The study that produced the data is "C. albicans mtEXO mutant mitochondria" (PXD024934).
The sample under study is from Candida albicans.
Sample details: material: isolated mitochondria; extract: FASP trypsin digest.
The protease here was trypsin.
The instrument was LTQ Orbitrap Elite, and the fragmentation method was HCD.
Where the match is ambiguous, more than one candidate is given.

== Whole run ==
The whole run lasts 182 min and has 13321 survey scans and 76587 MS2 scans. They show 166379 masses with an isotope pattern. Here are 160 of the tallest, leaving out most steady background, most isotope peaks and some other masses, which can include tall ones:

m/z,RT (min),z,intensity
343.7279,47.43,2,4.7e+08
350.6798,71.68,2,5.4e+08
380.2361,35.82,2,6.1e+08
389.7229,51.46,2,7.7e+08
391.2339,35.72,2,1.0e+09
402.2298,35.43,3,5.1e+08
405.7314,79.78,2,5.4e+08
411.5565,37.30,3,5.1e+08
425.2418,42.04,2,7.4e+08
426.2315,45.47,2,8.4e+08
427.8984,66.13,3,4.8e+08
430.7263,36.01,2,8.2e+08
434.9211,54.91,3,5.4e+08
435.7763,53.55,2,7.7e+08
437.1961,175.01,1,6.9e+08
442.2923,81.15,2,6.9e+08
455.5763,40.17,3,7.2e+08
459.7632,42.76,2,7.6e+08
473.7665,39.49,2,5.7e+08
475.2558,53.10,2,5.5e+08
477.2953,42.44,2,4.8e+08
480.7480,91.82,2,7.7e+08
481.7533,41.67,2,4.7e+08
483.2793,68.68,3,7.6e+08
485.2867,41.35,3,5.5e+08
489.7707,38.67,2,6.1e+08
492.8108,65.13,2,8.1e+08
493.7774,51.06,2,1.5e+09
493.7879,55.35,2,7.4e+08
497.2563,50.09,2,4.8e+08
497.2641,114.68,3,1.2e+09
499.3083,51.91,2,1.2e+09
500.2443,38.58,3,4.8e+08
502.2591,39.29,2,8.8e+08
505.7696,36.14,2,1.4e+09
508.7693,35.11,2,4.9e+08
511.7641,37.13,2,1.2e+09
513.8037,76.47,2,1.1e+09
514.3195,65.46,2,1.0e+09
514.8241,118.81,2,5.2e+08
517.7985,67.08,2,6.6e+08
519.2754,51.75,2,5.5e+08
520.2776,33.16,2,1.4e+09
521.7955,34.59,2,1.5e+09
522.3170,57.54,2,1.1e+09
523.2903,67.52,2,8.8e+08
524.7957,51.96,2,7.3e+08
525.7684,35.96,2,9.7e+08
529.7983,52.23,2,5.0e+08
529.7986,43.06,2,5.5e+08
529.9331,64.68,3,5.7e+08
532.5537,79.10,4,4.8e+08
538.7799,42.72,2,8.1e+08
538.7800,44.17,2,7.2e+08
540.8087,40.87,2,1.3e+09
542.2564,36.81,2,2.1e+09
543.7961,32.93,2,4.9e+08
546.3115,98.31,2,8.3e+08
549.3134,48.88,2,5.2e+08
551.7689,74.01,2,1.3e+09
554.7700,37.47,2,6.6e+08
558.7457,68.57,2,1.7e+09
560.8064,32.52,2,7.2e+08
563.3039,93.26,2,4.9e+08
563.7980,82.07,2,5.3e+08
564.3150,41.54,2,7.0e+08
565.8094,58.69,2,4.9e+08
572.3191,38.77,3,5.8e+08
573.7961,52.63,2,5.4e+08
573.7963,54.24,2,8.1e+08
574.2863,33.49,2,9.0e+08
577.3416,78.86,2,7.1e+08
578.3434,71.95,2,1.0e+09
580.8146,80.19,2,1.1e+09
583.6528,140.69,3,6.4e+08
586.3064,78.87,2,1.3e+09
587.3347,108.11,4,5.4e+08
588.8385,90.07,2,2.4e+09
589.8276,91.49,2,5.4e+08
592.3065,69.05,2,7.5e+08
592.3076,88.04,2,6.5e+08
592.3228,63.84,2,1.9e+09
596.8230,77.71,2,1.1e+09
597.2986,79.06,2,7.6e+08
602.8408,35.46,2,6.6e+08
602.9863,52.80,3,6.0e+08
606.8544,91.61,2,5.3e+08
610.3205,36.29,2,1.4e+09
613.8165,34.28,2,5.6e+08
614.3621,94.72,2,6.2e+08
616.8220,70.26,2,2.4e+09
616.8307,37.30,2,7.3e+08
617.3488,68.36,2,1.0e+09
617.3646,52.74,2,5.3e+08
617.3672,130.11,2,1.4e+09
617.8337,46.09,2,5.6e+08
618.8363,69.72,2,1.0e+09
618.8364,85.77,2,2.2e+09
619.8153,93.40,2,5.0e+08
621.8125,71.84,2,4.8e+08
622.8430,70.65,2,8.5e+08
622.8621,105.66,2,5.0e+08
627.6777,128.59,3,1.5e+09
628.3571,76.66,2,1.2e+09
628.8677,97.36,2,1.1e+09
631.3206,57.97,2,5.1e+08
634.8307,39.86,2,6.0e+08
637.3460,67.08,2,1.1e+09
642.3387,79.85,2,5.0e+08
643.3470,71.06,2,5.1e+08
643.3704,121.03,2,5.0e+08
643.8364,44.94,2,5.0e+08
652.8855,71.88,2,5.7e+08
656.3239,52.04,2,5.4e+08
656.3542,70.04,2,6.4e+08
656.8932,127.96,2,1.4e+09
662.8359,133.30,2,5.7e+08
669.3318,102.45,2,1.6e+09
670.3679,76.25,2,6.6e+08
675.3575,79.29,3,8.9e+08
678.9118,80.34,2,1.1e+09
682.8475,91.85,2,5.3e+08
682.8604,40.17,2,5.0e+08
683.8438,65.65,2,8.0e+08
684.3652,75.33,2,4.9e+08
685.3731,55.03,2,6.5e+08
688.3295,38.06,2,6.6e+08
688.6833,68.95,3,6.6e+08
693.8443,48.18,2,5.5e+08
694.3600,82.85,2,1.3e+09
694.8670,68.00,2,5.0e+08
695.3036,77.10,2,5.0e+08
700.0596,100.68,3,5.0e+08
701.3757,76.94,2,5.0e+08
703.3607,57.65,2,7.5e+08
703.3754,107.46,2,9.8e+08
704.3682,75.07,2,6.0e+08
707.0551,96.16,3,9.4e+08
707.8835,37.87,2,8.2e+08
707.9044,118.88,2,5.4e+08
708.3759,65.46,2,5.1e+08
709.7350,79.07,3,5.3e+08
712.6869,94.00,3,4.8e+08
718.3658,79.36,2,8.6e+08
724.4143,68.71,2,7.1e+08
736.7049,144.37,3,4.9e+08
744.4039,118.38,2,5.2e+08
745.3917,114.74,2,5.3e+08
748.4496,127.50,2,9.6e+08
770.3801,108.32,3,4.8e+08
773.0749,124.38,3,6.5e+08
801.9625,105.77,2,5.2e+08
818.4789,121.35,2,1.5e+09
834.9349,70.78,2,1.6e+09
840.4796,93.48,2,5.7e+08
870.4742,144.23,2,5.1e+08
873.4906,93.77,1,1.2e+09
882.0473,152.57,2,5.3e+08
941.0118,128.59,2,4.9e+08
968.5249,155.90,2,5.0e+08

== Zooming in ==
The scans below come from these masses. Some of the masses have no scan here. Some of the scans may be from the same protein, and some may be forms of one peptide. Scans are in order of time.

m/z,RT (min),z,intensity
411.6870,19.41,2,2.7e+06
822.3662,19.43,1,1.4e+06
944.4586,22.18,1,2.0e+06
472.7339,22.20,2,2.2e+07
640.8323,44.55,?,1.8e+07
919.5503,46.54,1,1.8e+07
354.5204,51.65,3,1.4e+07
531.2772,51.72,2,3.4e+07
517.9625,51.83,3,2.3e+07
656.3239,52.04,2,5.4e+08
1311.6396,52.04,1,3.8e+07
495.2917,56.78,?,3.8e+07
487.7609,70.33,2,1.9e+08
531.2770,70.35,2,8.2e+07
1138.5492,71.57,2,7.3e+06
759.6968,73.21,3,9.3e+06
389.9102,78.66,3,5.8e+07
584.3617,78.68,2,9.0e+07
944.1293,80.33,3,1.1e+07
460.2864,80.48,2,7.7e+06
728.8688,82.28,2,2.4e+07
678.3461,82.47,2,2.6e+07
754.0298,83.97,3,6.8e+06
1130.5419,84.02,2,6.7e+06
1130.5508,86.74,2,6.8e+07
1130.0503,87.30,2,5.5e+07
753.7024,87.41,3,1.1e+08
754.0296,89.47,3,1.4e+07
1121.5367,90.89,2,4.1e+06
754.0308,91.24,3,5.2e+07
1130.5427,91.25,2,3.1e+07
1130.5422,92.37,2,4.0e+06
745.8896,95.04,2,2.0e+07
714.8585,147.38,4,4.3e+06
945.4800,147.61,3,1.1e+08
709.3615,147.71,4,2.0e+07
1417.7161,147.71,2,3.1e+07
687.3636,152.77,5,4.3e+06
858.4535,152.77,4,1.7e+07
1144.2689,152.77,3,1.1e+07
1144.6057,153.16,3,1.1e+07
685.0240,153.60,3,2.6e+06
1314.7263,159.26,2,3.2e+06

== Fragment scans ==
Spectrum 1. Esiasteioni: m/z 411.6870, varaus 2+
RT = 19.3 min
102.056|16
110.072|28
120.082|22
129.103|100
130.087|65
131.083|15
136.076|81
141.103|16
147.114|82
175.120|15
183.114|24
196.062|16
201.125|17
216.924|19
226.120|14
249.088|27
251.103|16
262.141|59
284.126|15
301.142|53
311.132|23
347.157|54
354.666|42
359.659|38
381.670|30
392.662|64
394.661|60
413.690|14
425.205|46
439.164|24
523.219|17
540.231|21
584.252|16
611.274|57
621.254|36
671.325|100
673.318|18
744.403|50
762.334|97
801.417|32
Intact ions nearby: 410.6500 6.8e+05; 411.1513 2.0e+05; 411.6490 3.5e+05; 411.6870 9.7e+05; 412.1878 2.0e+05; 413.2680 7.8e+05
Assignments: 129.10 y1-H2O, 130.09 y1-NH3, 136.08 immonium Y, 147.11 y1, 262.14 y2, 284.13 int(PAD), 354.67 y6++, 425.21 y3, 540.23 y4, 611.27 y5
Sequences that fit:
* NPADYDK | 99%
Source protein: Aconitate hydratase, mitochondrial (ACO1, P82611)

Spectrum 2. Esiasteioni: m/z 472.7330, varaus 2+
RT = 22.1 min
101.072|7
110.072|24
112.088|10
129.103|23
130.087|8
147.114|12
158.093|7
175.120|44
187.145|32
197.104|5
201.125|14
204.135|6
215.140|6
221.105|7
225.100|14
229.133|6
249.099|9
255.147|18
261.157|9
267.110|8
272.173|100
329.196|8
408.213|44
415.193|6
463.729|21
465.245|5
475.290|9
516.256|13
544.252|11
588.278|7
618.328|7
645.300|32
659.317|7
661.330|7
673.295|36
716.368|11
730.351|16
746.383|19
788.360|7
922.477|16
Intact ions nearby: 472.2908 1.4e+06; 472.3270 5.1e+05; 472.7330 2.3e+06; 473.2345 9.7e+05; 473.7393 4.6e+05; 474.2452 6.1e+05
Assignments: 110.07 immonium H, 112.09 immonium R-NH3, 158.09 y1-NH3, 175.12 y1, 249.10 b2-H2O, 255.15 y2-NH3, 267.11 b2, 272.17 y2, 408.21 y7++, 463.73 precursor-H2O++, 645.30 a6, 661.33 y6-NH3, 673.30 b6
Sequences that fit:
* EHAALEPR plus a sodium ion in place of a proton (+21.982 Da), site not determined | 90%
Source protein: Aconitate hydratase, mitochondrial (ACO1, P82611)

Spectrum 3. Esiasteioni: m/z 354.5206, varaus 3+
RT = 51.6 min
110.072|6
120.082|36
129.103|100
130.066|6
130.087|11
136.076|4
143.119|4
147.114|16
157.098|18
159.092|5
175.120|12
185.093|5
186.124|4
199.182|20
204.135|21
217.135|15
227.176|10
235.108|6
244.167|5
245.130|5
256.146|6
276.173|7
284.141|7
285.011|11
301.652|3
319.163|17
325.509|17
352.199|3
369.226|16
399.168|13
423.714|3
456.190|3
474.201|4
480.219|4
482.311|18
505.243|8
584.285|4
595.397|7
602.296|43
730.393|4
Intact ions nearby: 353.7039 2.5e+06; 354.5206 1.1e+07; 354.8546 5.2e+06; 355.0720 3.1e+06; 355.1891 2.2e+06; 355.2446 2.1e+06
Assignments: 120.08 immonium F, 129.10 y1-H2O, 130.09 y1-NH3, 147.11 y1, 157.10 a2, 159.09 immonium W, 185.09 b2, 186.12 y2-H2O, 204.14 y2, 301.65 y5++, 319.16 y3, 325.51 y8+++, 399.17 int(PWD), 456.19 int(PWDG), 505.24 y4, 584.29 y5-H2O, 602.30 y5, 730.39 y6
Sequences that fit:
* SPFKPWDGK | 99%
Source protein: Aconitate hydratase, mitochondrial (ACO1, P82611)

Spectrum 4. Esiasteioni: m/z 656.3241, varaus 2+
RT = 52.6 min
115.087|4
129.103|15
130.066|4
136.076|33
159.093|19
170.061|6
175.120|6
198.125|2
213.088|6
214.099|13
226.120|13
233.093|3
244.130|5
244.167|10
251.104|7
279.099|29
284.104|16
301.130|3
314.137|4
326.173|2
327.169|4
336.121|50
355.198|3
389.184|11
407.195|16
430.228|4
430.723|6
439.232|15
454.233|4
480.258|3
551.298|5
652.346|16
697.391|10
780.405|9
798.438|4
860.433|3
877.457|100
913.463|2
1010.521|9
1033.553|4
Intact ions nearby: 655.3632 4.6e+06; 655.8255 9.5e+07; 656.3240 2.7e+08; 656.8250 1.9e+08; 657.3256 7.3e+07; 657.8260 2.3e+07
Assignments: 136.08 immonium Y, 175.12 y1, 198.13 int(PQ-CO), 226.12 int(PQ), 244.13 int(TAA), 251.10 a2, 279.10 b2, 327.17 int(PQT), 336.12 b3, 430.23 y8-H2O++, 430.72 y8-NH3++, 439.23 y8++, 480.26 y4, 551.30 y5, 652.35 y6, 780.41 y7, 860.43 y8-NH3, 877.46 y8, 1033.55 y10
Sequences that fit:
* YDGVPQTAAAYR | 99%
Source protein: Aconitate hydratase, mitochondrial (ACO1, P82611)
Likely interfering peptide: WNPDTPEVQPK (2+), giving 244.17 y2, 301.13 b2, 697.39 y6, 798.44 y7, 913.46 y8, 1010.52 y9

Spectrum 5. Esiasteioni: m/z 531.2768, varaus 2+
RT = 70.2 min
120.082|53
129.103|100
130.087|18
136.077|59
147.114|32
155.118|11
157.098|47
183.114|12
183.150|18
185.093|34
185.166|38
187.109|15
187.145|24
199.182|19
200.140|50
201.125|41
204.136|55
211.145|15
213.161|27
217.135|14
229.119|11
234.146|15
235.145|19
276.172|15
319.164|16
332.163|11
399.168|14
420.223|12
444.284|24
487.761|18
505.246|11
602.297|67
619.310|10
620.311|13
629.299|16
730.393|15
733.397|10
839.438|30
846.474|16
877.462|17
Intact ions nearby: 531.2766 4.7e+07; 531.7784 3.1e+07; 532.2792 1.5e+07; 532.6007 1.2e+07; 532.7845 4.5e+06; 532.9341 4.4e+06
Same neutral mass as scan 3, at another charge, but 19 min later. Recurring here: that scan's b2, y1, y2, y3, y4, y5 and y6.
Assignments: 120.08 immonium F, 129.10 y1-H2O, 130.09 y1-NH3, 147.11 y1, 157.10 a2, 185.09 b2, 187.11 y2-NH3, 204.14 y2, 319.16 y3, 332.16 b3, 399.17 int(PWD), 487.76 y8++, 505.25 y4, 602.30 y5, 730.39 y6, 877.46 y7
Sequences that fit:
* SPFKPWDGK | 99%
Source protein: Aconitate hydratase, mitochondrial (ACO1, P82611)

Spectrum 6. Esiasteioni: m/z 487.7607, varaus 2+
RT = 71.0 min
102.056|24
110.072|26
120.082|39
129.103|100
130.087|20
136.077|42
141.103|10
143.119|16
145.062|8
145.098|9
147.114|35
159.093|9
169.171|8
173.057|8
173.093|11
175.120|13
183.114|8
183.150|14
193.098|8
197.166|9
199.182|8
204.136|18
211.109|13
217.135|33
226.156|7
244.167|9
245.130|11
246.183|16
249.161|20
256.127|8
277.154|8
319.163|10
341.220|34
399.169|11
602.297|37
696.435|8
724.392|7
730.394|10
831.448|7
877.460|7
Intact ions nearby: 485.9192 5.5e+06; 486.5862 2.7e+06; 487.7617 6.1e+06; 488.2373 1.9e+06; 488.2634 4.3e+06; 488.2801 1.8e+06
Compared with scan 5, this peptide measures about 87.03 Da lighter. The two peak together, so the shorter may have broken off the longer in the ion source. Recurring here: that scan's y1, y2, y3, y5, y6 and y7. Shifted by that mass: scan 5's b3 to 245.13 (b2 here).
Assignments: 120.08 immonium F, 129.10 y1-H2O, 130.09 y1-NH3, 147.11 y1, 159.09 immonium W, 204.14 y2, 217.14 a2, 245.13 b2, 319.16 y3, 399.17 int(PWD), 602.30 y5, 730.39 y6, 877.46 y7
Sequences that fit:
* PFKPWDGK | 99%
Source protein: Aconitate hydratase, mitochondrial (ACO1, P82611)

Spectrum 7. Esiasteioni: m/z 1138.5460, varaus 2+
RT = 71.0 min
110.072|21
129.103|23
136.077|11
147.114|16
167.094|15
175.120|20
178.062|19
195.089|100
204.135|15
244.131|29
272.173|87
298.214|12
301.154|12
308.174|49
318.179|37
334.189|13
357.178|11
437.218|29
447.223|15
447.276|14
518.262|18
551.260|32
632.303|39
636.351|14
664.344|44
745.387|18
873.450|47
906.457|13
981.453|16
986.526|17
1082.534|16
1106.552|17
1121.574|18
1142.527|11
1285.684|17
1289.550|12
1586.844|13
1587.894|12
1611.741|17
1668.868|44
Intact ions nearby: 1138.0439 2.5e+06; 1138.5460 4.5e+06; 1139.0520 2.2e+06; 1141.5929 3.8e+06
Assignments: 110.07 immonium H, 129.10 y1-H2O, 136.08 immonium Y, 147.11 y1, 167.09 a2, 195.09 b2, 204.14 y2, 301.15 y3-NH3, 308.17 b3, 318.18 y3, 357.18 int(LEN), 437.22 b4, 447.22 y4, 518.26 y5, 551.26 b5, 632.30 y6, 636.35 a6, 664.34 b6, 745.39 y7, 873.45 y9, 986.53 y10, 1142.53 b10, 1611.74 y15
Sequences that fit:
* GHLENISNNYM[Oxidation]IGAINAENGK isolated at M+1 | 99%
Source protein: Aconitate hydratase, mitochondrial (ACO1, P82611)

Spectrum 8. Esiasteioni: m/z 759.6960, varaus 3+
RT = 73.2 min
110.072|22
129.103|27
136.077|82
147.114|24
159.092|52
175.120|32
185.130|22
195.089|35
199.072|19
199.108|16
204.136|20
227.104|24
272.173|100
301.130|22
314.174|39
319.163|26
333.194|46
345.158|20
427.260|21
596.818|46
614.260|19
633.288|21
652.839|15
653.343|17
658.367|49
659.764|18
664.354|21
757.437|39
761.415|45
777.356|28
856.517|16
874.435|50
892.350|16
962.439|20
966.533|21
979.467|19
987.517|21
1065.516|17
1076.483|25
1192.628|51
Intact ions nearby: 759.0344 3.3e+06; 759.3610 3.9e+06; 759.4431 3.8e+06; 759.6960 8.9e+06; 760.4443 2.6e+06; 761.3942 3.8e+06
Assignments: 110.07 immonium H, 129.10 y1-H2O, 136.08 immonium Y, 147.11 y1, 195.09 b2, 204.14 y2, 319.16 y3, 633.29 y6, 874.44 y9, 962.44 b9-NH3, 979.47 b9, 987.52 y10
Sequences that fit:
* GHLENISNNYM[Oxidation]IGAINAEN[Deamidated]GK isolated at M+1 | 60%
Source protein: Aconitate hydratase, mitochondrial (ACO1, P82611), if the peptide is right

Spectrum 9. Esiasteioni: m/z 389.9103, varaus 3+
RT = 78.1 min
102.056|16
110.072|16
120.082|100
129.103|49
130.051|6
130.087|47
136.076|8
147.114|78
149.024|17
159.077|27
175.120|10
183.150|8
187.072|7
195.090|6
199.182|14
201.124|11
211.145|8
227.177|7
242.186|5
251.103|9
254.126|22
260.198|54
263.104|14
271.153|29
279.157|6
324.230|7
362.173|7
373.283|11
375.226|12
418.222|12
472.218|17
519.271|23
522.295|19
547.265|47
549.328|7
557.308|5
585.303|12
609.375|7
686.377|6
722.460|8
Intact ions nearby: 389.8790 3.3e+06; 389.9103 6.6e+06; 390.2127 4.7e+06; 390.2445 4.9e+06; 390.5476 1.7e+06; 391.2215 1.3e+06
Assignments: 102.06 immonium E, 129.10 y1-H2O, 130.09 y1-NH3, 147.11 y1, 159.08 a2, 187.07 b2, 242.19 y2-H2O, 260.20 y2, 324.23 int(LPI), 373.28 y3, 472.22 b4, 557.31 a5, 585.30 b5
Sequences that fit:
* DAERLPILIK | 99%
Source protein: Aconitate hydratase, mitochondrial (ACO1, P82611)
Likely interfering peptide: NRFEVFDIK (3+), giving 271.15 b2, 375.23 y3, 418.22 b3, 522.30 y4, 547.27 b4

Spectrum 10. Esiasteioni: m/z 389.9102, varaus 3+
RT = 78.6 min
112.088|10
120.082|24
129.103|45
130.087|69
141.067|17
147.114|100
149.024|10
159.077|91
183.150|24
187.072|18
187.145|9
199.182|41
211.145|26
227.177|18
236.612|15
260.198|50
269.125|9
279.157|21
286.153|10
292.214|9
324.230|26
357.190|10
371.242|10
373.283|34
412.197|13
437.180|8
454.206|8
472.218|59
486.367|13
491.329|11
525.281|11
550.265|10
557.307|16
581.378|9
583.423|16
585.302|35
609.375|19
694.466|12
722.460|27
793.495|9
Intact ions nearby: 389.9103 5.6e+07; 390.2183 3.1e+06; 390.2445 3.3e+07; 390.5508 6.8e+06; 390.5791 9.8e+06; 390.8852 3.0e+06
Same precursor as scan 9. Shared peaks include that scan's b2, b4, b5, y1, y2 and y3.
Assignments: 112.09 immonium R-NH3, 129.10 y1-H2O, 130.09 y1-NH3, 147.11 y1, 159.08 a2, 183.15 int(LP-CO), 187.07 b2, 187.15 y3++, 199.18 int(IL-CO), 211.15 int(LP), 227.18 int(IL), 236.61 b4++, 260.20 y2, 286.15 int(ER), 292.21 y5++, 324.23 int(LPI), 357.19 int(AER), 373.28 y3, 454.21 b4-H2O, 472.22 b4, 486.37 y4, 491.33 y8++, 557.31 a5, 583.42 y5, 585.30 b5
Sequences that fit:
* DAERLPILIK | 99%
Source protein: Aconitate hydratase, mitochondrial (ACO1, P82611)

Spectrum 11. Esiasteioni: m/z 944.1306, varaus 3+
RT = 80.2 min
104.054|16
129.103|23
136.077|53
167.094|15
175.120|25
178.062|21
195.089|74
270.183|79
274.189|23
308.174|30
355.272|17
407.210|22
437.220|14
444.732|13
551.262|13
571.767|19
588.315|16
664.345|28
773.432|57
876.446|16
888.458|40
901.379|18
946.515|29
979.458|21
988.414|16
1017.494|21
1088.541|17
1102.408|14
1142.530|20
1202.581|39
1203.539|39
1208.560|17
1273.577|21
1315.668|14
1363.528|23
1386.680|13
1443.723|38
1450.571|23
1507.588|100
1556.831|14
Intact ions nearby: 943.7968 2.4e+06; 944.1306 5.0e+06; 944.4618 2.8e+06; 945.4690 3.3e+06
Assignments: 104.05 immonium M, 136.08 immonium Y, 167.09 a2, 175.12 y1, 195.09 b2, 274.19 y2, 308.17 b3, 437.22 b4, 444.73 y8++, 551.26 b5, 571.77 b10++, 588.32 y5, 664.35 b6, 773.43 y7, 888.46 y8, 979.46 b9, 1017.49 y9, 1088.54 y10, 1142.53 b10, 1202.58 y11, 1273.58 b11, 1315.67 y12, 1443.72 y14, 1556.83 y15
Sequences that fit:
* GHLENISNNYMIGAINAEN[Deamidated]GKANEVR isolated at M+1 | 90%
Source protein: Aconitate hydratase, mitochondrial (ACO1, P82611)

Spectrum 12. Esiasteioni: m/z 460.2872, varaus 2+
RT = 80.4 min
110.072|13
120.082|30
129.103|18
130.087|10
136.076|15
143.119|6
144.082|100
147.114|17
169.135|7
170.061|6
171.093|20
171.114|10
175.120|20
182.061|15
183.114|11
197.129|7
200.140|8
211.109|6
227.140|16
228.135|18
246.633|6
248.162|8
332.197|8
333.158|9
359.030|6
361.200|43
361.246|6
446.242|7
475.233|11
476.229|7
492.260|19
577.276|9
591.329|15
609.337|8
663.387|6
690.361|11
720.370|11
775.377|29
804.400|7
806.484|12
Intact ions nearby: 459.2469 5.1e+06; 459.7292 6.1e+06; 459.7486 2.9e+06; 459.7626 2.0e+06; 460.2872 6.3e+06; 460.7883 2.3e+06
Assignments: 120.08 immonium F, 129.10 y1-H2O, 130.09 y1-NH3, 143.12 a2, 147.11 y1, 171.11 b2, 200.14 a3, 228.14 b3, 248.16 y2, 332.20 int(FAI), 333.16 int(GGFA), 361.25 y3, 446.24 b5, 806.48 y8
Sequences that fit:
* LGGFAIITK | 99%
Source protein: Aconitate hydratase, mitochondrial (ACO1, P82611)

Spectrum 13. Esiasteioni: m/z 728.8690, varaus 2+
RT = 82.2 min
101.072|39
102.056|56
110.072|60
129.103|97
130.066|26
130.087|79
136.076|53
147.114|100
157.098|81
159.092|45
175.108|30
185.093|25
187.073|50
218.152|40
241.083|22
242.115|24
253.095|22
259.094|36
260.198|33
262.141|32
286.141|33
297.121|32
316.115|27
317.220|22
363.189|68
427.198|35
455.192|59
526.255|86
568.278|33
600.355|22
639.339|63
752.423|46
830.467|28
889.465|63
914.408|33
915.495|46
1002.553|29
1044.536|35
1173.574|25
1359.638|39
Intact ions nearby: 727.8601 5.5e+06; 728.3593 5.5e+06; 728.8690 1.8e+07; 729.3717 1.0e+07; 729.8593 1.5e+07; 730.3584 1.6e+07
Assignments: 110.07 immonium H, 129.10 y1-H2O, 130.09 y1-NH3, 147.11 y1, 159.09 immonium W, 175.11 a2, 185.09 b2-H2O, 260.20 y2, 427.20 a4, 455.19 b4, 568.28 b5, 600.36 y5, 889.47 y8, 914.41 b9, 1002.55 y9
Sequences that fit:
* TTDHISMAGPWLK | 99%
Source protein: Aconitate hydratase, mitochondrial (ACO1, P82611)

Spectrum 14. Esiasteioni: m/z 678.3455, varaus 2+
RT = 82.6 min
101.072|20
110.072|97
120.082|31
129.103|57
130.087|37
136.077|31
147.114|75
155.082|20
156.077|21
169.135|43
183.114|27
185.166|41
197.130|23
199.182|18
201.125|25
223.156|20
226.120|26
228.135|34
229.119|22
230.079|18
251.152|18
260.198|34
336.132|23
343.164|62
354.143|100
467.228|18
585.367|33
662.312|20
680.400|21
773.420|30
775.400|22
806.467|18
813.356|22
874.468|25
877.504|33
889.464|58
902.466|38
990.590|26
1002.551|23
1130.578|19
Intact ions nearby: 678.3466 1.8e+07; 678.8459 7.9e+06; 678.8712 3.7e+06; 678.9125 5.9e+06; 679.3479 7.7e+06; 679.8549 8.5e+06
Compared with scan 13, the neutral mass is about 101.05 Da lighter. Shared peaks include that scan's y1, y2, y8 and y9. Shifted by that mass: scan 13's b4 to 354.14 (b3 here), b5 to 467.23 (b4 here), b9 to 813.36 (b8 here).
Assignments: 110.07 immonium H, 129.10 y1-H2O, 130.09 y1-NH3, 147.11 y1, 226.12 int(AGP), 260.20 y2, 336.13 b3-H2O, 354.14 b3, 467.23 b4, 813.36 b8, 889.46 y8, 1002.55 y9
Sequences that fit:
* TDHISMAGPWLK | 90%
Source protein: Aconitate hydratase, mitochondrial (ACO1, P82611)

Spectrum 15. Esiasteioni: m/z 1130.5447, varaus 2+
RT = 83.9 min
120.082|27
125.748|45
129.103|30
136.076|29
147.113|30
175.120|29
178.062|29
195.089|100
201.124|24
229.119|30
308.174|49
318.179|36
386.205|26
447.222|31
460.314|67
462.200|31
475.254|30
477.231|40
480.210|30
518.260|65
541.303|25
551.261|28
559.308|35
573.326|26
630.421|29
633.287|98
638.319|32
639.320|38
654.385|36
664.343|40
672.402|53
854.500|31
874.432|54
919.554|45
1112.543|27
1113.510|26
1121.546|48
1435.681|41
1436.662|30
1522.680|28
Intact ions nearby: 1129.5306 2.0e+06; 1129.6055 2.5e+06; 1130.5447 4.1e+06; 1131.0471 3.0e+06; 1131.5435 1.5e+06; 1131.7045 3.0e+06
Assignments: 129.10 y1-H2O, 136.08 immonium Y, 147.11 y1, 195.09 b2, 308.17 b3, 318.18 y3, 447.22 y4, 518.26 y5, 551.26 b5, 633.29 y6, 664.34 b6, 874.43 y9, 1121.55 precursor-H2O++
Sequences that fit:
* GHLENISNNYMIGAIN[Deamidated]AENGK | 99%
Source protein: Aconitate hydratase, mitochondrial (ACO1, P82611)

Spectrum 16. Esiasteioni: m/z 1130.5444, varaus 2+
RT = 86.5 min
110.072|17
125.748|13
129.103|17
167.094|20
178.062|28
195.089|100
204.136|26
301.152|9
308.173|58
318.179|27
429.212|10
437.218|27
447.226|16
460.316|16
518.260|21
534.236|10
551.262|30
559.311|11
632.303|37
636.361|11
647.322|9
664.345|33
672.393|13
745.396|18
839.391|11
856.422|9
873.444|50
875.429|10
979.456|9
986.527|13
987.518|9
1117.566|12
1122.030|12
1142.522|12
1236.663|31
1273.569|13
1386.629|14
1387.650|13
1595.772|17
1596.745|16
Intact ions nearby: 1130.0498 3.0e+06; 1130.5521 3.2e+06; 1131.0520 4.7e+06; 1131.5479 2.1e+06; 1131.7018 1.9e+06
Assignments: 110.07 immonium H, 129.10 y1-H2O, 167.09 a2, 195.09 b2, 204.14 y2, 301.15 y3-NH3, 308.17 b3, 318.18 y3, 429.21 y4-H2O, 437.22 b4, 447.23 y4, 518.26 y5, 534.24 b5-NH3, 551.26 b5, 632.30 y6, 647.32 b6-NH3, 664.35 b6, 745.40 y7, 856.42 y9-NH3, 873.44 y9, 979.46 b9, 986.53 y10, 1117.57 y11, 1142.52 b10, 1273.57 b11, 1595.77 y15
Sequences that fit:
* GHLENISNNYMIGAINAENGK isolated at M+1 | 70%
Source protein: Aconitate hydratase, mitochondrial (ACO1, P82611), if the peptide is right

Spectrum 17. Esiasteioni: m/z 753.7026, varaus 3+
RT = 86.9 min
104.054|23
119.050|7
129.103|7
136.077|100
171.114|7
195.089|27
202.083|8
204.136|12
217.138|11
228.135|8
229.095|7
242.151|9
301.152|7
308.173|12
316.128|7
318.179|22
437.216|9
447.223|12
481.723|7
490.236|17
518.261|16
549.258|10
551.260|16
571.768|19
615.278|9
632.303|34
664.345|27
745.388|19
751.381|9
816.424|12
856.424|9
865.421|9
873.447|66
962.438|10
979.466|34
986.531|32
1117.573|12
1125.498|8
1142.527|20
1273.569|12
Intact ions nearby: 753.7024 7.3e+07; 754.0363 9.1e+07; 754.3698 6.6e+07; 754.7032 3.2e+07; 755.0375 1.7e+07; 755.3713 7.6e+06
Against scan 15, this peptide measures about 0.99 Da lighter. The peaks in common include scan 15's b2, b3, b5, b6, y3, y4 and y5. Moved by the same mass: that scan's y6 to 632.30, y9 to 873.45.
Assignments: 104.05 immonium M, 129.10 y1-H2O, 136.08 immonium Y, 171.11 int(IG), 195.09 b2, 202.08 int(SN), 204.14 y2, 228.14 int(NI), 229.10 int(NN), 242.15 int(IGA), 301.15 y3-NH3, 308.17 b3, 316.13 int(SNN), 318.18 y3, 437.22 b4, 447.22 y4, 481.72 b9-NH3++, 490.24 b9++, 518.26 y5, 551.26 b5, 571.77 b10++, 615.28 y6-NH3, 632.30 y6, 664.35 b6, 745.39 y7, 751.38 b7, 816.42 y8, 856.42 y9-NH3, 865.42 b8, 873.45 y9, 962.44 b9-NH3, 979.47 b9, 986.53 y10, 1117.57 y11, 1125.50 b10-NH3, 1142.53 b10, 1273.57 b11
Sequences that fit:
* GHLENISNNYMIGAINAENGK | 99%
Source protein: Aconitate hydratase, mitochondrial (ACO1, P82611)

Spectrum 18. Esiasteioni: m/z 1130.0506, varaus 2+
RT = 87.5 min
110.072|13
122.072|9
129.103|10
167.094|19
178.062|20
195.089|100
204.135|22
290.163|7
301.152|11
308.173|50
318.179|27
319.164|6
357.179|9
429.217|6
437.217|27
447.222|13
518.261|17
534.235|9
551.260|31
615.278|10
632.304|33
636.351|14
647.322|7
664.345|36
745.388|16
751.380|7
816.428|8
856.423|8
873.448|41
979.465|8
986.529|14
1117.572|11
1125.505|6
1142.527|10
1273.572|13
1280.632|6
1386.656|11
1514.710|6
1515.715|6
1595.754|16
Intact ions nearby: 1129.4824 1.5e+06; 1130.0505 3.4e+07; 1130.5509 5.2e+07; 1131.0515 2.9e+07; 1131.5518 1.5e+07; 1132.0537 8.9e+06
Same neutral mass as scan 17, in a different charge state. Recurring here: that scan's y4, y5, y6, y7, y8, y9, y10 and y11.
Assignments: 110.07 immonium H, 129.10 y1-H2O, 167.09 a2, 195.09 b2, 204.14 y2, 290.16 b3-H2O, 301.15 y3-NH3, 308.17 b3, 318.18 y3, 357.18 int(LEN), 437.22 b4, 447.22 y4, 518.26 y5, 534.24 b5-NH3, 551.26 b5, 615.28 y6-NH3, 632.30 y6, 636.35 a6, 647.32 b6-NH3, 664.35 b6, 745.39 y7, 751.38 b7, 816.43 y8, 856.42 y9-NH3, 873.45 y9, 979.47 b9, 986.53 y10, 1117.57 y11, 1125.51 b10-NH3, 1142.53 b10, 1273.57 b11, 1280.63 y12, 1386.66 b12, 1514.71 b14, 1515.72 b14 M+1, 1595.75 y15
Sequences that fit:
* GHLENISNNYMIGAINAENGK | 99%
Source protein: Aconitate hydratase, mitochondrial (ACO1, P82611)

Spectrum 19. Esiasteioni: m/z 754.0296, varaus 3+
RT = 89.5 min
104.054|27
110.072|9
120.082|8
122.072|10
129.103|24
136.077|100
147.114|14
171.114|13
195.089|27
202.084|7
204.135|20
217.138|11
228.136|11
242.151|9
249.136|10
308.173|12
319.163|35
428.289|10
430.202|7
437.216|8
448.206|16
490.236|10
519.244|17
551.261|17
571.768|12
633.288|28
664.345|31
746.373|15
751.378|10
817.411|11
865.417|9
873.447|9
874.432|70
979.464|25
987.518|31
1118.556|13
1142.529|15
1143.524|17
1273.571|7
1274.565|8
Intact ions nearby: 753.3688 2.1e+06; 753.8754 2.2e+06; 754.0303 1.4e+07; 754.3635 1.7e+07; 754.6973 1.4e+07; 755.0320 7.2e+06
Same neutral mass as scan 15, in a different charge state, but 6 min later. A modification may sit on another residue here, which would move the fragments between the two sites. The peaks in common include that scan's b2, b3, b5, b6, y1, y6 and y9.
Assignments: 104.05 immonium M, 110.07 immonium H, 129.10 y1-H2O, 136.08 immonium Y, 147.11 y1, 171.11 int(IG), 195.09 b2, 202.08 int(SN), 204.14 y2, 228.14 int(NI), 242.15 int(IGA), 308.17 b3, 319.16 y3, 437.22 b4, 448.21 y4, 490.24 b9++, 519.24 y5, 551.26 b5, 571.77 b10++, 633.29 y6, 664.35 b6, 746.37 y7, 751.38 b7, 817.41 y8, 865.42 b8, 874.43 y9, 979.46 b9, 987.52 y10, 1118.56 y11, 1142.53 b10, 1143.52 b10 M+1, 1273.57 b11, 1274.57 b11 M+1
Sequences that fit:
* GHLENISNNYMIGAINAEN[Deamidated]GK | 99%
Source protein: Aconitate hydratase, mitochondrial (ACO1, P82611)

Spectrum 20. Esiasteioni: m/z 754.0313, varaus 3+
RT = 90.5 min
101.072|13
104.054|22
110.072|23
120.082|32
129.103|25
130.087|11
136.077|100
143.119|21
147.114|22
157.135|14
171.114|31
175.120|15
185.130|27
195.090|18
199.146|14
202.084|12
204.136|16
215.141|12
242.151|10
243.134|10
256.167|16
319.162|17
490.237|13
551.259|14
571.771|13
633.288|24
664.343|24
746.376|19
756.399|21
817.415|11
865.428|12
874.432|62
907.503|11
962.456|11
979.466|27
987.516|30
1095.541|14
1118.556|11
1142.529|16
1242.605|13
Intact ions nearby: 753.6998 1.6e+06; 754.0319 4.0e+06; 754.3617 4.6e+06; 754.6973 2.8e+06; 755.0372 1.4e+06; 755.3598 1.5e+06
Same neutral mass as scan 15, in a different charge state, but 7 min later. A modification may sit on another residue here, which would move the fragments between the two sites. The peaks in common include scan 15's b2, b5, b6, y1, y6 and y9.
Assignments: 104.05 immonium M, 110.07 immonium H, 129.10 y1-H2O, 130.09 y1-NH3, 136.08 immonium Y, 143.12 int(IG-CO), 147.11 y1, 157.14 int(AI-CO), 171.11 int(IG), 185.13 int(AI), 195.09 b2, 202.08 int(SN), 204.14 y2, 215.14 int(LE-CO), 242.15 int(IGA), 243.13 int(LE), 319.16 y3, 490.24 b9++, 551.26 b5, 571.77 b10++, 633.29 y6, 664.34 b6, 746.38 y7, 817.42 y8, 865.43 b8, 874.43 y9, 962.46 b18-H2O++, 979.47 b9, 987.52 y10, 1118.56 y11, 1142.53 b10
Sequences that fit:
* GHLENISNNYMIGAINAEN[Deamidated]GK | 98%
Source protein: Aconitate hydratase, mitochondrial (ACO1, P82611)

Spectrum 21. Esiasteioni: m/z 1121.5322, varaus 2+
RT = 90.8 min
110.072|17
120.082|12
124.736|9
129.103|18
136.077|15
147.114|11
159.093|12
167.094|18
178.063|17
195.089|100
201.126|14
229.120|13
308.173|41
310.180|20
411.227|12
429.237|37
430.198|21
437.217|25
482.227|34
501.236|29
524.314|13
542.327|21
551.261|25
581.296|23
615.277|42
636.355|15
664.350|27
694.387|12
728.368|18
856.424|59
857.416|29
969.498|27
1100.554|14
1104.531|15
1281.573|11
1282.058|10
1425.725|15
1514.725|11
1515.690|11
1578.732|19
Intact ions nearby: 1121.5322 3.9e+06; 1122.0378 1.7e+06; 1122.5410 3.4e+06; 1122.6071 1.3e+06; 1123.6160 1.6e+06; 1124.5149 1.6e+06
Compared with scan 17, the neutral mass is about 17.04 Da lighter. Recurring here: scan 17's b2, b3, b4, b5 and b6. Shifted by that mass: that scan's y5 to 501.24, y6 to 615.28, y7 to 728.37, y9 to 856.42, y10 to 969.50.
Assignments: 110.07 immonium H, 129.10 y1-H2O, 136.08 immonium Y, 147.11 y1, 167.09 a2, 195.09 b2, 201.13 int(IS), 308.17 b3, 430.20 y4, 437.22 b4, 501.24 y5, 551.26 b5, 615.28 y6, 636.36 a6, 664.35 b6, 728.37 y7, 856.42 y9, 969.50 y10, 1100.55 y11, 1514.73 b14, 1578.73 y15
Sequences that fit:
* GHLENISNNYMIGAINAEN[Ammonia-loss]GK | 70%
Source protein: Aconitate hydratase, mitochondrial (ACO1, P82611), if the peptide is right

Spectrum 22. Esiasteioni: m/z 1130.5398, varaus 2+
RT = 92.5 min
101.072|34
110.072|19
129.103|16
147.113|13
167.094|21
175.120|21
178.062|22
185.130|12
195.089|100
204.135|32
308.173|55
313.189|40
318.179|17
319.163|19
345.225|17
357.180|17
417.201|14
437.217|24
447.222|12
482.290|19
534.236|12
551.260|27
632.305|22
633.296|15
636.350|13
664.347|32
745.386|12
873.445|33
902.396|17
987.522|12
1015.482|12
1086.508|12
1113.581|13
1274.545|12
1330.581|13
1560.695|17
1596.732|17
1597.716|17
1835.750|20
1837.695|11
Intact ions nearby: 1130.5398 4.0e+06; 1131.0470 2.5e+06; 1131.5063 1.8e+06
The same neutral mass as scan 19, in a different charge state, but 3 min later. A modification may sit on another residue here, which would move the fragments between the two sites. Shared peaks include that scan's b2, b3, b4, b5, b6, y1 and y2.
Assignments: 110.07 immonium H, 129.10 y1-H2O, 147.11 y1, 167.09 a2, 185.13 int(AI), 195.09 b2, 204.14 y2, 308.17 b3, 318.18 y3, 357.18 int(LEN), 437.22 b4, 447.22 y4, 534.24 b5-NH3, 551.26 b5, 632.31 y6, 636.35 a6, 664.35 b6, 745.39 y7, 873.45 y9, 1274.55 b11, 1596.73 y15
Sequences that fit:
* GHLENISN[Deamidated]NYMIGAINAENGK | 60%
* GHLENISNN[Deamidated]YMIGAINAENGK | 25%
Source protein: Aconitate hydratase, mitochondrial (ACO1, P82611)

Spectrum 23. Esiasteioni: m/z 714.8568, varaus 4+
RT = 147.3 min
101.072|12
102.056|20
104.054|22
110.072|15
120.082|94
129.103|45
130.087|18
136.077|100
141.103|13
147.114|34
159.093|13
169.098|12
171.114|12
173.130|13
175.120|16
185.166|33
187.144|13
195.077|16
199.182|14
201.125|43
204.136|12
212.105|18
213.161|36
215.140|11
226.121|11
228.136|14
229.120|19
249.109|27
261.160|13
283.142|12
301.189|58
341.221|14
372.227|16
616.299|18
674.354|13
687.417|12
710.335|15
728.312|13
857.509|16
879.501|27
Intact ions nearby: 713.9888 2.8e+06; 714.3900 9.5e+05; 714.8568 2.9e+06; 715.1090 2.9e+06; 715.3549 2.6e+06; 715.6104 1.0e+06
Assignments: 102.06 immonium E, 120.08 immonium F, 129.10 y1-H2O, 130.09 y1-NH3, 136.08 immonium Y, 141.10 int(PA-CO), 147.11 y1, 169.10 int(PA), 171.11 int(IG), 187.14 int(LT-CO), 195.08 b2-NH3, 201.13 int(EV-CO), 204.14 y2, 212.11 b2, 215.14 int(LT), 226.12 int(APG), 228.14 int(IN), 229.12 int(EV), 283.14 b3, 301.19 y3, 372.23 y4, 857.51 y9
Sequences that fit:
* NPADYDKINFDDEVDLIGLTTLAPGK and a sodium ion in place of a proton (+21.982 Da), position not fixed by the fragments | 40%
Source protein: Aconitate hydratase, mitochondrial (ACO1, P82611), if the peptide is right

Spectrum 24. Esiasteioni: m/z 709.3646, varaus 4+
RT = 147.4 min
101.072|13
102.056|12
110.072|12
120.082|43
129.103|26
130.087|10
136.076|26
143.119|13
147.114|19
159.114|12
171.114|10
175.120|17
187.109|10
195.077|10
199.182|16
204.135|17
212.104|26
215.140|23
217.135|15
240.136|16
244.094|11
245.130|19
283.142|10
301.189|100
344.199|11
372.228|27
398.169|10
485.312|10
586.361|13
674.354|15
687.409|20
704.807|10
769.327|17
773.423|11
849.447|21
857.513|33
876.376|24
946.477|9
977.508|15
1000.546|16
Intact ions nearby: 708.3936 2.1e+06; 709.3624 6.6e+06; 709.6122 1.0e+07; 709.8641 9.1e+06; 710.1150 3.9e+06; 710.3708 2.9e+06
Assignments: 102.06 immonium E, 120.08 immonium F, 129.10 y1-H2O, 130.09 y1-NH3, 136.08 immonium Y, 143.12 int(IG-CO), 147.11 y1, 171.11 int(IG), 187.11 y2-NH3, 195.08 b2-NH3, 204.14 y2, 212.10 b2, 215.14 int(LT), 283.14 b3, 301.19 y3, 372.23 y4, 398.17 b4, 485.31 y5, 586.36 y6, 687.41 y7, 704.81 b12++, 769.33 b13++, 857.51 y9, 876.38 b15++
Sequences that fit:
* NPADYDKINFDDEVDLIGLTTLAPGK | 99%
Source protein: Aconitate hydratase, mitochondrial (ACO1, P82611)

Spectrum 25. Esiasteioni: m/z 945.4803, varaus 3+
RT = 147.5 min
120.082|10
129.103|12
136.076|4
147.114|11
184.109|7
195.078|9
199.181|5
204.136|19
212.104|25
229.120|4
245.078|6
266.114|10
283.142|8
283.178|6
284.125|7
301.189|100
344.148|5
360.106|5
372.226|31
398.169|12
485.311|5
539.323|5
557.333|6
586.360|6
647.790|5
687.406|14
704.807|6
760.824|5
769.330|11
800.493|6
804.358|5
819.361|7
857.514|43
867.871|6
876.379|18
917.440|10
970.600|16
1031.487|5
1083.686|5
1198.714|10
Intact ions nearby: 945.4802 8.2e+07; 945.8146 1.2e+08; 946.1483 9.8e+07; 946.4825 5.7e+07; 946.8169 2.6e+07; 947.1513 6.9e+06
The same neutral mass as scan 24, in a different charge state and at about the same time. Recurring here: scan 24's y1, y2, y3, y4, y5, y6, y7 and y9.
Assignments: 120.08 immonium F, 129.10 y1-H2O, 136.08 immonium Y, 147.11 y1, 184.11 a2, 195.08 b2-NH3, 204.14 y2, 212.10 b2, 229.12 int(EV), 245.08 int(DE), 266.11 b3-NH3, 283.14 b3, 283.18 y3-H2O, 284.13 int(PAD), 301.19 y3, 344.15 int(DEV), 360.11 int(DDE), 372.23 y4, 398.17 b4, 485.31 y5, 586.36 y6, 687.41 y7, 704.81 b12++, 760.82 b13-NH3++, 769.33 b13++, 800.49 y8, 804.36 b7, 857.51 y9, 867.87 b15-NH3++, 876.38 b15++, 917.44 b8, 970.60 y10, 1031.49 b9, 1083.69 y11, 1198.71 y12
Sequences that fit:
* NPADYDKINFDDEVDLIGLTTLAPGK | 99%
Source protein: Aconitate hydratase, mitochondrial (ACO1, P82611)

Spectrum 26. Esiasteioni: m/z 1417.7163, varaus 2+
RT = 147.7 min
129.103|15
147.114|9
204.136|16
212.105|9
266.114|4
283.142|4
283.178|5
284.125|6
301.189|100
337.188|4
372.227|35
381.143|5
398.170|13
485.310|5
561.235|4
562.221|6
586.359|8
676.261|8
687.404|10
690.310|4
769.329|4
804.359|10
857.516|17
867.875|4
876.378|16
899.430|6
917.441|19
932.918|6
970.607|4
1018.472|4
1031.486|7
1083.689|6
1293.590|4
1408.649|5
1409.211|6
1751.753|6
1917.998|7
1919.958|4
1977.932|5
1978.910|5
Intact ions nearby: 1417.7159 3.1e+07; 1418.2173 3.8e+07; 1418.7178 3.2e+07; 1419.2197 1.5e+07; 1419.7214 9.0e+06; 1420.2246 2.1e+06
Same neutral mass as scan 25, at another charge and at about the same time. The peaks in common include scan 25's y3, y4, y5, y6, y7, y9, y10 and y11.
Assignments: 129.10 y1-H2O, 147.11 y1, 204.14 y2, 212.11 b2, 266.11 b3-NH3, 283.14 b3, 283.18 y3-H2O, 284.13 int(PAD), 301.19 y3, 372.23 y4, 381.14 b4-NH3, 398.17 b4, 485.31 y5, 561.24 b5, 562.22 int(PADYD), 586.36 y6, 676.26 b6, 687.40 y7, 690.31 int(PADYDK), 769.33 b13++, 804.36 b7, 857.52 y9, 876.38 b15++, 899.43 b8-H2O, 917.44 b8, 932.92 b16++, 970.61 y10, 1031.49 b9, 1083.69 y11, 1293.59 b11, 1409.21 precursor-NH3++, 1751.75 b15, 1918.00 y18, 1977.93 b17
Sequences that fit:
* NPADYDKINFDDEVDLIGLTTLAPGK | 99%
Source protein: Aconitate hydratase, mitochondrial (ACO1, P82611)

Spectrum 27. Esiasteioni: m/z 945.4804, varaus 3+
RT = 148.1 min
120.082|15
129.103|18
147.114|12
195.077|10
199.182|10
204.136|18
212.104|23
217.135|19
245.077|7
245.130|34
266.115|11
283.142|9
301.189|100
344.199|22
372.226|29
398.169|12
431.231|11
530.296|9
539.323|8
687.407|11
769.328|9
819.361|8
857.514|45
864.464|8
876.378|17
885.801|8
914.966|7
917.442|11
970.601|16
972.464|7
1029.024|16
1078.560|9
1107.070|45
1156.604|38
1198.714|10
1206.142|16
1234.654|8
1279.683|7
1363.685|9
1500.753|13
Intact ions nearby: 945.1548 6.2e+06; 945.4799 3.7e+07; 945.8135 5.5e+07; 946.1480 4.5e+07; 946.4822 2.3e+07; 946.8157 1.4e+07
The same precursor as scan 25. Shared peaks include that scan's y1, y2, y3, y4, y7, y9, y10 and y12.
Assignments: 120.08 immonium F, 129.10 y1-H2O, 147.11 y1, 195.08 b2-NH3, 204.14 y2, 212.10 b2, 245.08 int(DE), 266.12 b3-NH3, 283.14 b3, 301.19 y3, 372.23 y4, 398.17 b4, 687.41 y7, 769.33 b13++, 857.51 y9, 876.38 b15++, 917.44 b8, 970.60 y10, 1198.71 y12
Sequences that fit:
* NPADYDKINFDDEVDLIGLTTLAPGK | 99%
Source protein: Aconitate hydratase, mitochondrial (ACO1, P82611)

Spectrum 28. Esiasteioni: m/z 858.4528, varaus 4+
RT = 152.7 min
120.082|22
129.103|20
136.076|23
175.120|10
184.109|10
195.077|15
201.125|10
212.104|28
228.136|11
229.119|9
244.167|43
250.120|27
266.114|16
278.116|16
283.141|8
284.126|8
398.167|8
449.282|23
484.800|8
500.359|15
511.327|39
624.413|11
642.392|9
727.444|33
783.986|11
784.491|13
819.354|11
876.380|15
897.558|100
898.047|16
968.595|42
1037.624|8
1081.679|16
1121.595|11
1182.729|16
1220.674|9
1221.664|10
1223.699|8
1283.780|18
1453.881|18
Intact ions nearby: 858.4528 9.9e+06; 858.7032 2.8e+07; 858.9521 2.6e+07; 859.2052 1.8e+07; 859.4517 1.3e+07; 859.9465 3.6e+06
Against scan 24, the neutral mass is about 596.35 Da heavier. Shared peaks include scan 24's b2, b3, b4 and b15++. Moved by the same mass: that scan's y3 to 897.56 (y8 here), y4 to 968.60 (y9 here), y5 to 1081.68 (y10 here), y6 to 1182.73 (y11 here), y7 to 1283.78 (y12 here).
Assignments: 120.08 immonium F, 136.08 immonium Y, 175.12 y1, 184.11 a2, 195.08 b2-NH3, 201.13 int(EV-CO), 212.10 b2, 228.14 int(IN), 229.12 int(EV), 266.11 b3-NH3, 283.14 b3, 284.13 int(PAD), 398.17 b4, 449.28 y8++, 484.80 y9++, 500.36 y4, 642.39 y12++, 727.44 y14++, 783.99 y15++, 784.49 y15++ M+1, 876.38 b15++, 897.56 y8, 898.05 y17++, 968.60 y9, 1081.68 y10, 1182.73 y11, 1283.78 y12, 1453.88 y14
Sequences that fit:
* NPADYDKINFDDEVDLIGLTTLAPGKDVILR | 90%
Source protein: Aconitate hydratase, mitochondrial (ACO1, P82611)
Likely interfering peptide: NYSEWNWILPGIPK (2+), giving 244.17 y2, 278.12 b2, 511.33 y5, 624.41 y6, 1037.62 y9, 1223.70 y10

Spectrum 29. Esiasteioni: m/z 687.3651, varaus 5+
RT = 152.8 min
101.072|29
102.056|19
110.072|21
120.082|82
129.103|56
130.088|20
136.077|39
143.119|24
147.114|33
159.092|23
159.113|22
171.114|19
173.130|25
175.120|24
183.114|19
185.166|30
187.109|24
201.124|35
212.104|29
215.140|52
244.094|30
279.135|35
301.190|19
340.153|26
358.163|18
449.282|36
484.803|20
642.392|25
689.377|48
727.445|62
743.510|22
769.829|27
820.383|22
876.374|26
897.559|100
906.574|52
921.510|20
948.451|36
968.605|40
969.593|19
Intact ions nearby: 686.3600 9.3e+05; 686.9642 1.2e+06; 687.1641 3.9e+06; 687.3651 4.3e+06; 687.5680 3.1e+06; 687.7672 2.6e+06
Assignments: 102.06 immonium E, 120.08 immonium F, 136.08 immonium Y, 175.12 y1, 212.10 b2, 449.28 y8++, 484.80 y9++, 642.39 y12++, 727.45 y14++, 876.37 b15++, 897.56 y8, 968.61 y9
Sequences that fit:
* NPADYDKINFDDEVDLIGLTTLAPGKDVILR isolated at M+2 | 55%
Source protein: Aconitate hydratase, mitochondrial (ACO1, P82611), if the peptide is right

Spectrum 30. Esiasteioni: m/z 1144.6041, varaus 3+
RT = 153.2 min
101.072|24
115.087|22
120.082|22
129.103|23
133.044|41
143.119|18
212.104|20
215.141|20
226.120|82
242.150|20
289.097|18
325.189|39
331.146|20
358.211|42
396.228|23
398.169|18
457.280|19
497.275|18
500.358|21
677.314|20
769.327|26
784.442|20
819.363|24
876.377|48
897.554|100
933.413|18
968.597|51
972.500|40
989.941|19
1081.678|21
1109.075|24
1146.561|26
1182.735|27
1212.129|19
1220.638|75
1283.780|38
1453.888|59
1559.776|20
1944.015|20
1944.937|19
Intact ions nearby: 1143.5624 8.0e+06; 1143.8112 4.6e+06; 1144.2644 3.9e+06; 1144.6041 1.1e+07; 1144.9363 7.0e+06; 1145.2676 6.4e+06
Assignments: 120.08 immonium F, 212.10 b2, 226.12 int(APG), 398.17 b4, 497.28 int(PGKDV), 500.36 y4, 769.33 b13++, 876.38 b15++, 897.55 y8, 968.60 y9, 1081.68 y10, 1182.74 y11, 1283.78 y12, 1453.89 y14
Sequences that fit:
* NPADYDKINFDDEVDLIGLTTLAPGKDVILR isolated at M+1 | 90%
Source protein: Aconitate hydratase, mitochondrial (ACO1, P82611)

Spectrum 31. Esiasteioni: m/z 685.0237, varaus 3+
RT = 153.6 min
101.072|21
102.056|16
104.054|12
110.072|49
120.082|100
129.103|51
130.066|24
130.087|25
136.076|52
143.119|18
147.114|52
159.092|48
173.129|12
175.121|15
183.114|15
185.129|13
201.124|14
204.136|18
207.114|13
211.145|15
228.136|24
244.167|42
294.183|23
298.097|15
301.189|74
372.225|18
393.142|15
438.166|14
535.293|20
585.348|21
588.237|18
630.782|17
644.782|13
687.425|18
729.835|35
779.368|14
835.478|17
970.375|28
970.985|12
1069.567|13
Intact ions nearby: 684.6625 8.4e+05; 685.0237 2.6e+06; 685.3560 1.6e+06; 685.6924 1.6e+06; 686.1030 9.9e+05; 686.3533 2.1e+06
Assignments: 102.06 immonium E, 120.08 immonium F, 129.10 y1-H2O, 130.09 y1-NH3, 147.11 y1, 204.14 y2, 228.14 b2, 301.19 y3, 372.23 y4, 588.24 b5-NH3, 970.38 b8
Sequences that fit:
* INFDDEVDLIGLTTLAPGK + a sodium ion in place of a proton (+21.982 Da) (site open) | 40%
Source protein: Aconitate hydratase, mitochondrial (ACO1, P82611), if the peptide is right

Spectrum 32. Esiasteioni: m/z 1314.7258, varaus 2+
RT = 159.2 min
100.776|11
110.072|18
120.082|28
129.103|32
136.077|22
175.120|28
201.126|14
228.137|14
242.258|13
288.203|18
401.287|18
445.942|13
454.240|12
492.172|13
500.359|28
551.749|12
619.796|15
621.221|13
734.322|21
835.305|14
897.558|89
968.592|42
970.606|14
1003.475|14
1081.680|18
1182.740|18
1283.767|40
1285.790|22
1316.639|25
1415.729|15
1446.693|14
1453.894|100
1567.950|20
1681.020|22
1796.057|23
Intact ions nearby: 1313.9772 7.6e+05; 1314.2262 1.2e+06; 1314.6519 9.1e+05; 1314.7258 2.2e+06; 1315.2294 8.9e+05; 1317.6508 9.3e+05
Assignments: 120.08 immonium F, 175.12 y1, 228.14 b2, 288.20 y2, 401.29 y3, 500.36 y4, 897.56 y8, 968.59 y9, 1081.68 y10, 1182.74 y11, 1283.77 y12, 1453.89 y14
Sequences that fit:
* INFDDEVDLIGLTTLAPGKDVILR isolated at M+1 | 90%
Source protein: Aconitate hydratase, mitochondrial (ACO1, P82611)

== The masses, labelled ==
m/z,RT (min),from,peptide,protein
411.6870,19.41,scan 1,NPADYDK,ACO1
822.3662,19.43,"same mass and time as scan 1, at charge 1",NPADYDK,ACO1
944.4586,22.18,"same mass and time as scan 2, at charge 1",EHAALEPR with a sodium ion in place of a proton (+21.982 Da); the site is not settled,ACO1
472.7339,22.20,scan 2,"EHAALEPR plus a sodium ion in place of a proton (+21.982 Da), site not determined",ACO1
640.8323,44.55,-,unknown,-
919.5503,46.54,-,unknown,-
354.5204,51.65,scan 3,SPFKPWDGK,ACO1
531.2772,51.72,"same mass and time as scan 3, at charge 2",SPFKPWDGK,ACO1
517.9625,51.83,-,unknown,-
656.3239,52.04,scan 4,YDGVPQTAAAYR,ACO1
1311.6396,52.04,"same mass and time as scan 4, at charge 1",YDGVPQTAAAYR,ACO1
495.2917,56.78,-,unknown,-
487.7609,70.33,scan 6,PFKPWDGK,ACO1
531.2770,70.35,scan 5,SPFKPWDGK,ACO1
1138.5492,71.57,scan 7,GHLENISNNYM[Oxidation]IGAINAENGK isolated at M+1,ACO1
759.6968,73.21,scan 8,GHLENISNNYM[Oxidation]IGAINAEN[Deamidated]GK isolated at M+1 (uncertain),"ACO1, if the peptide is right"
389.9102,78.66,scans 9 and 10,DAERLPILIK,ACO1
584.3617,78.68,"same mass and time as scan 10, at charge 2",DAERLPILIK,ACO1
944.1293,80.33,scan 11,GHLENISNNYMIGAINAEN[Deamidated]GKANEVR isolated at M+1,ACO1
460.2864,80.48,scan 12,LGGFAIITK,ACO1
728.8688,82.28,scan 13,TTDHISMAGPWLK,ACO1
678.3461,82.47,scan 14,TDHISMAGPWLK,ACO1
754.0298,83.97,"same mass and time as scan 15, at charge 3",GHLENISNNYMIGAIN[Deamidated]AENGK,ACO1
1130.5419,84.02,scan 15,GHLENISNNYMIGAIN[Deamidated]AENGK,ACO1
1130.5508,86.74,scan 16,GHLENISNNYMIGAINAENGK isolated at M+1 (uncertain),"ACO1, if the peptide is right"
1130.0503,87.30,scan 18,GHLENISNNYMIGAINAENGK,ACO1
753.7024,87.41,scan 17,GHLENISNNYMIGAINAENGK,ACO1
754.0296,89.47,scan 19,GHLENISNNYMIGAINAEN[Deamidated]GK,ACO1
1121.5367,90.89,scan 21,GHLENISNNYMIGAINAEN[Ammonia-loss]GK (uncertain),"ACO1, if the peptide is right"
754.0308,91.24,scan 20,GHLENISNNYMIGAINAEN[Deamidated]GK,ACO1
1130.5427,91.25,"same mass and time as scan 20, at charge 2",GHLENISNNYMIGAINAEN[Deamidated]GK,ACO1
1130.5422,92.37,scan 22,GHLENISN[Deamidated]NYMIGAINAENGK (site uncertain),ACO1
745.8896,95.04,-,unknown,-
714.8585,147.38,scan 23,"NPADYDKINFDDEVDLIGLTTLAPGK, carrying a sodium ion in place of a proton (+21.982 Da) at an undetermined site (only a guess)","ACO1, if the peptide is right"
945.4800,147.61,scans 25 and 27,NPADYDKINFDDEVDLIGLTTLAPGK,ACO1
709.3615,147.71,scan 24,NPADYDKINFDDEVDLIGLTTLAPGK,ACO1
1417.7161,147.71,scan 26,NPADYDKINFDDEVDLIGLTTLAPGK,ACO1
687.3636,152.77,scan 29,NPADYDKINFDDEVDLIGLTTLAPGKDVILR isolated at M+2 (uncertain),"ACO1, if the peptide is right"
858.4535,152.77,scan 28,NPADYDKINFDDEVDLIGLTTLAPGKDVILR,ACO1
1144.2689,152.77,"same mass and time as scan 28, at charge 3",NPADYDKINFDDEVDLIGLTTLAPGKDVILR,ACO1
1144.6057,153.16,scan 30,NPADYDKINFDDEVDLIGLTTLAPGKDVILR isolated at M+1,ACO1
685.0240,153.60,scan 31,INFDDEVDLIGLTTLAPGK with a sodium ion in place of a proton (+21.982 Da) (unlocalised) (only a guess),"ACO1, if the peptide is right"
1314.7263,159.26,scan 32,INFDDEVDLIGLTTLAPGKDVILR isolated at M+1,ACO1

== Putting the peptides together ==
- Scans 1, 2, 3, 4, 5, 6, 7, 9, 10, 11, 12, 13, 14, 15, 17, 18, 19, 20, 22, 24, 25, 26, 27, 28, 30 and 32: 14 peptides of Aconitate hydratase, mitochondrial (ACO1, P82611). These scans cover residues 567-585, 591-603, 606-631, 638-649, 670-677, 679-687 and 709-739 of its 777 residues. Scans 8, 16, 21, 23, 29 and 31 may belong here too.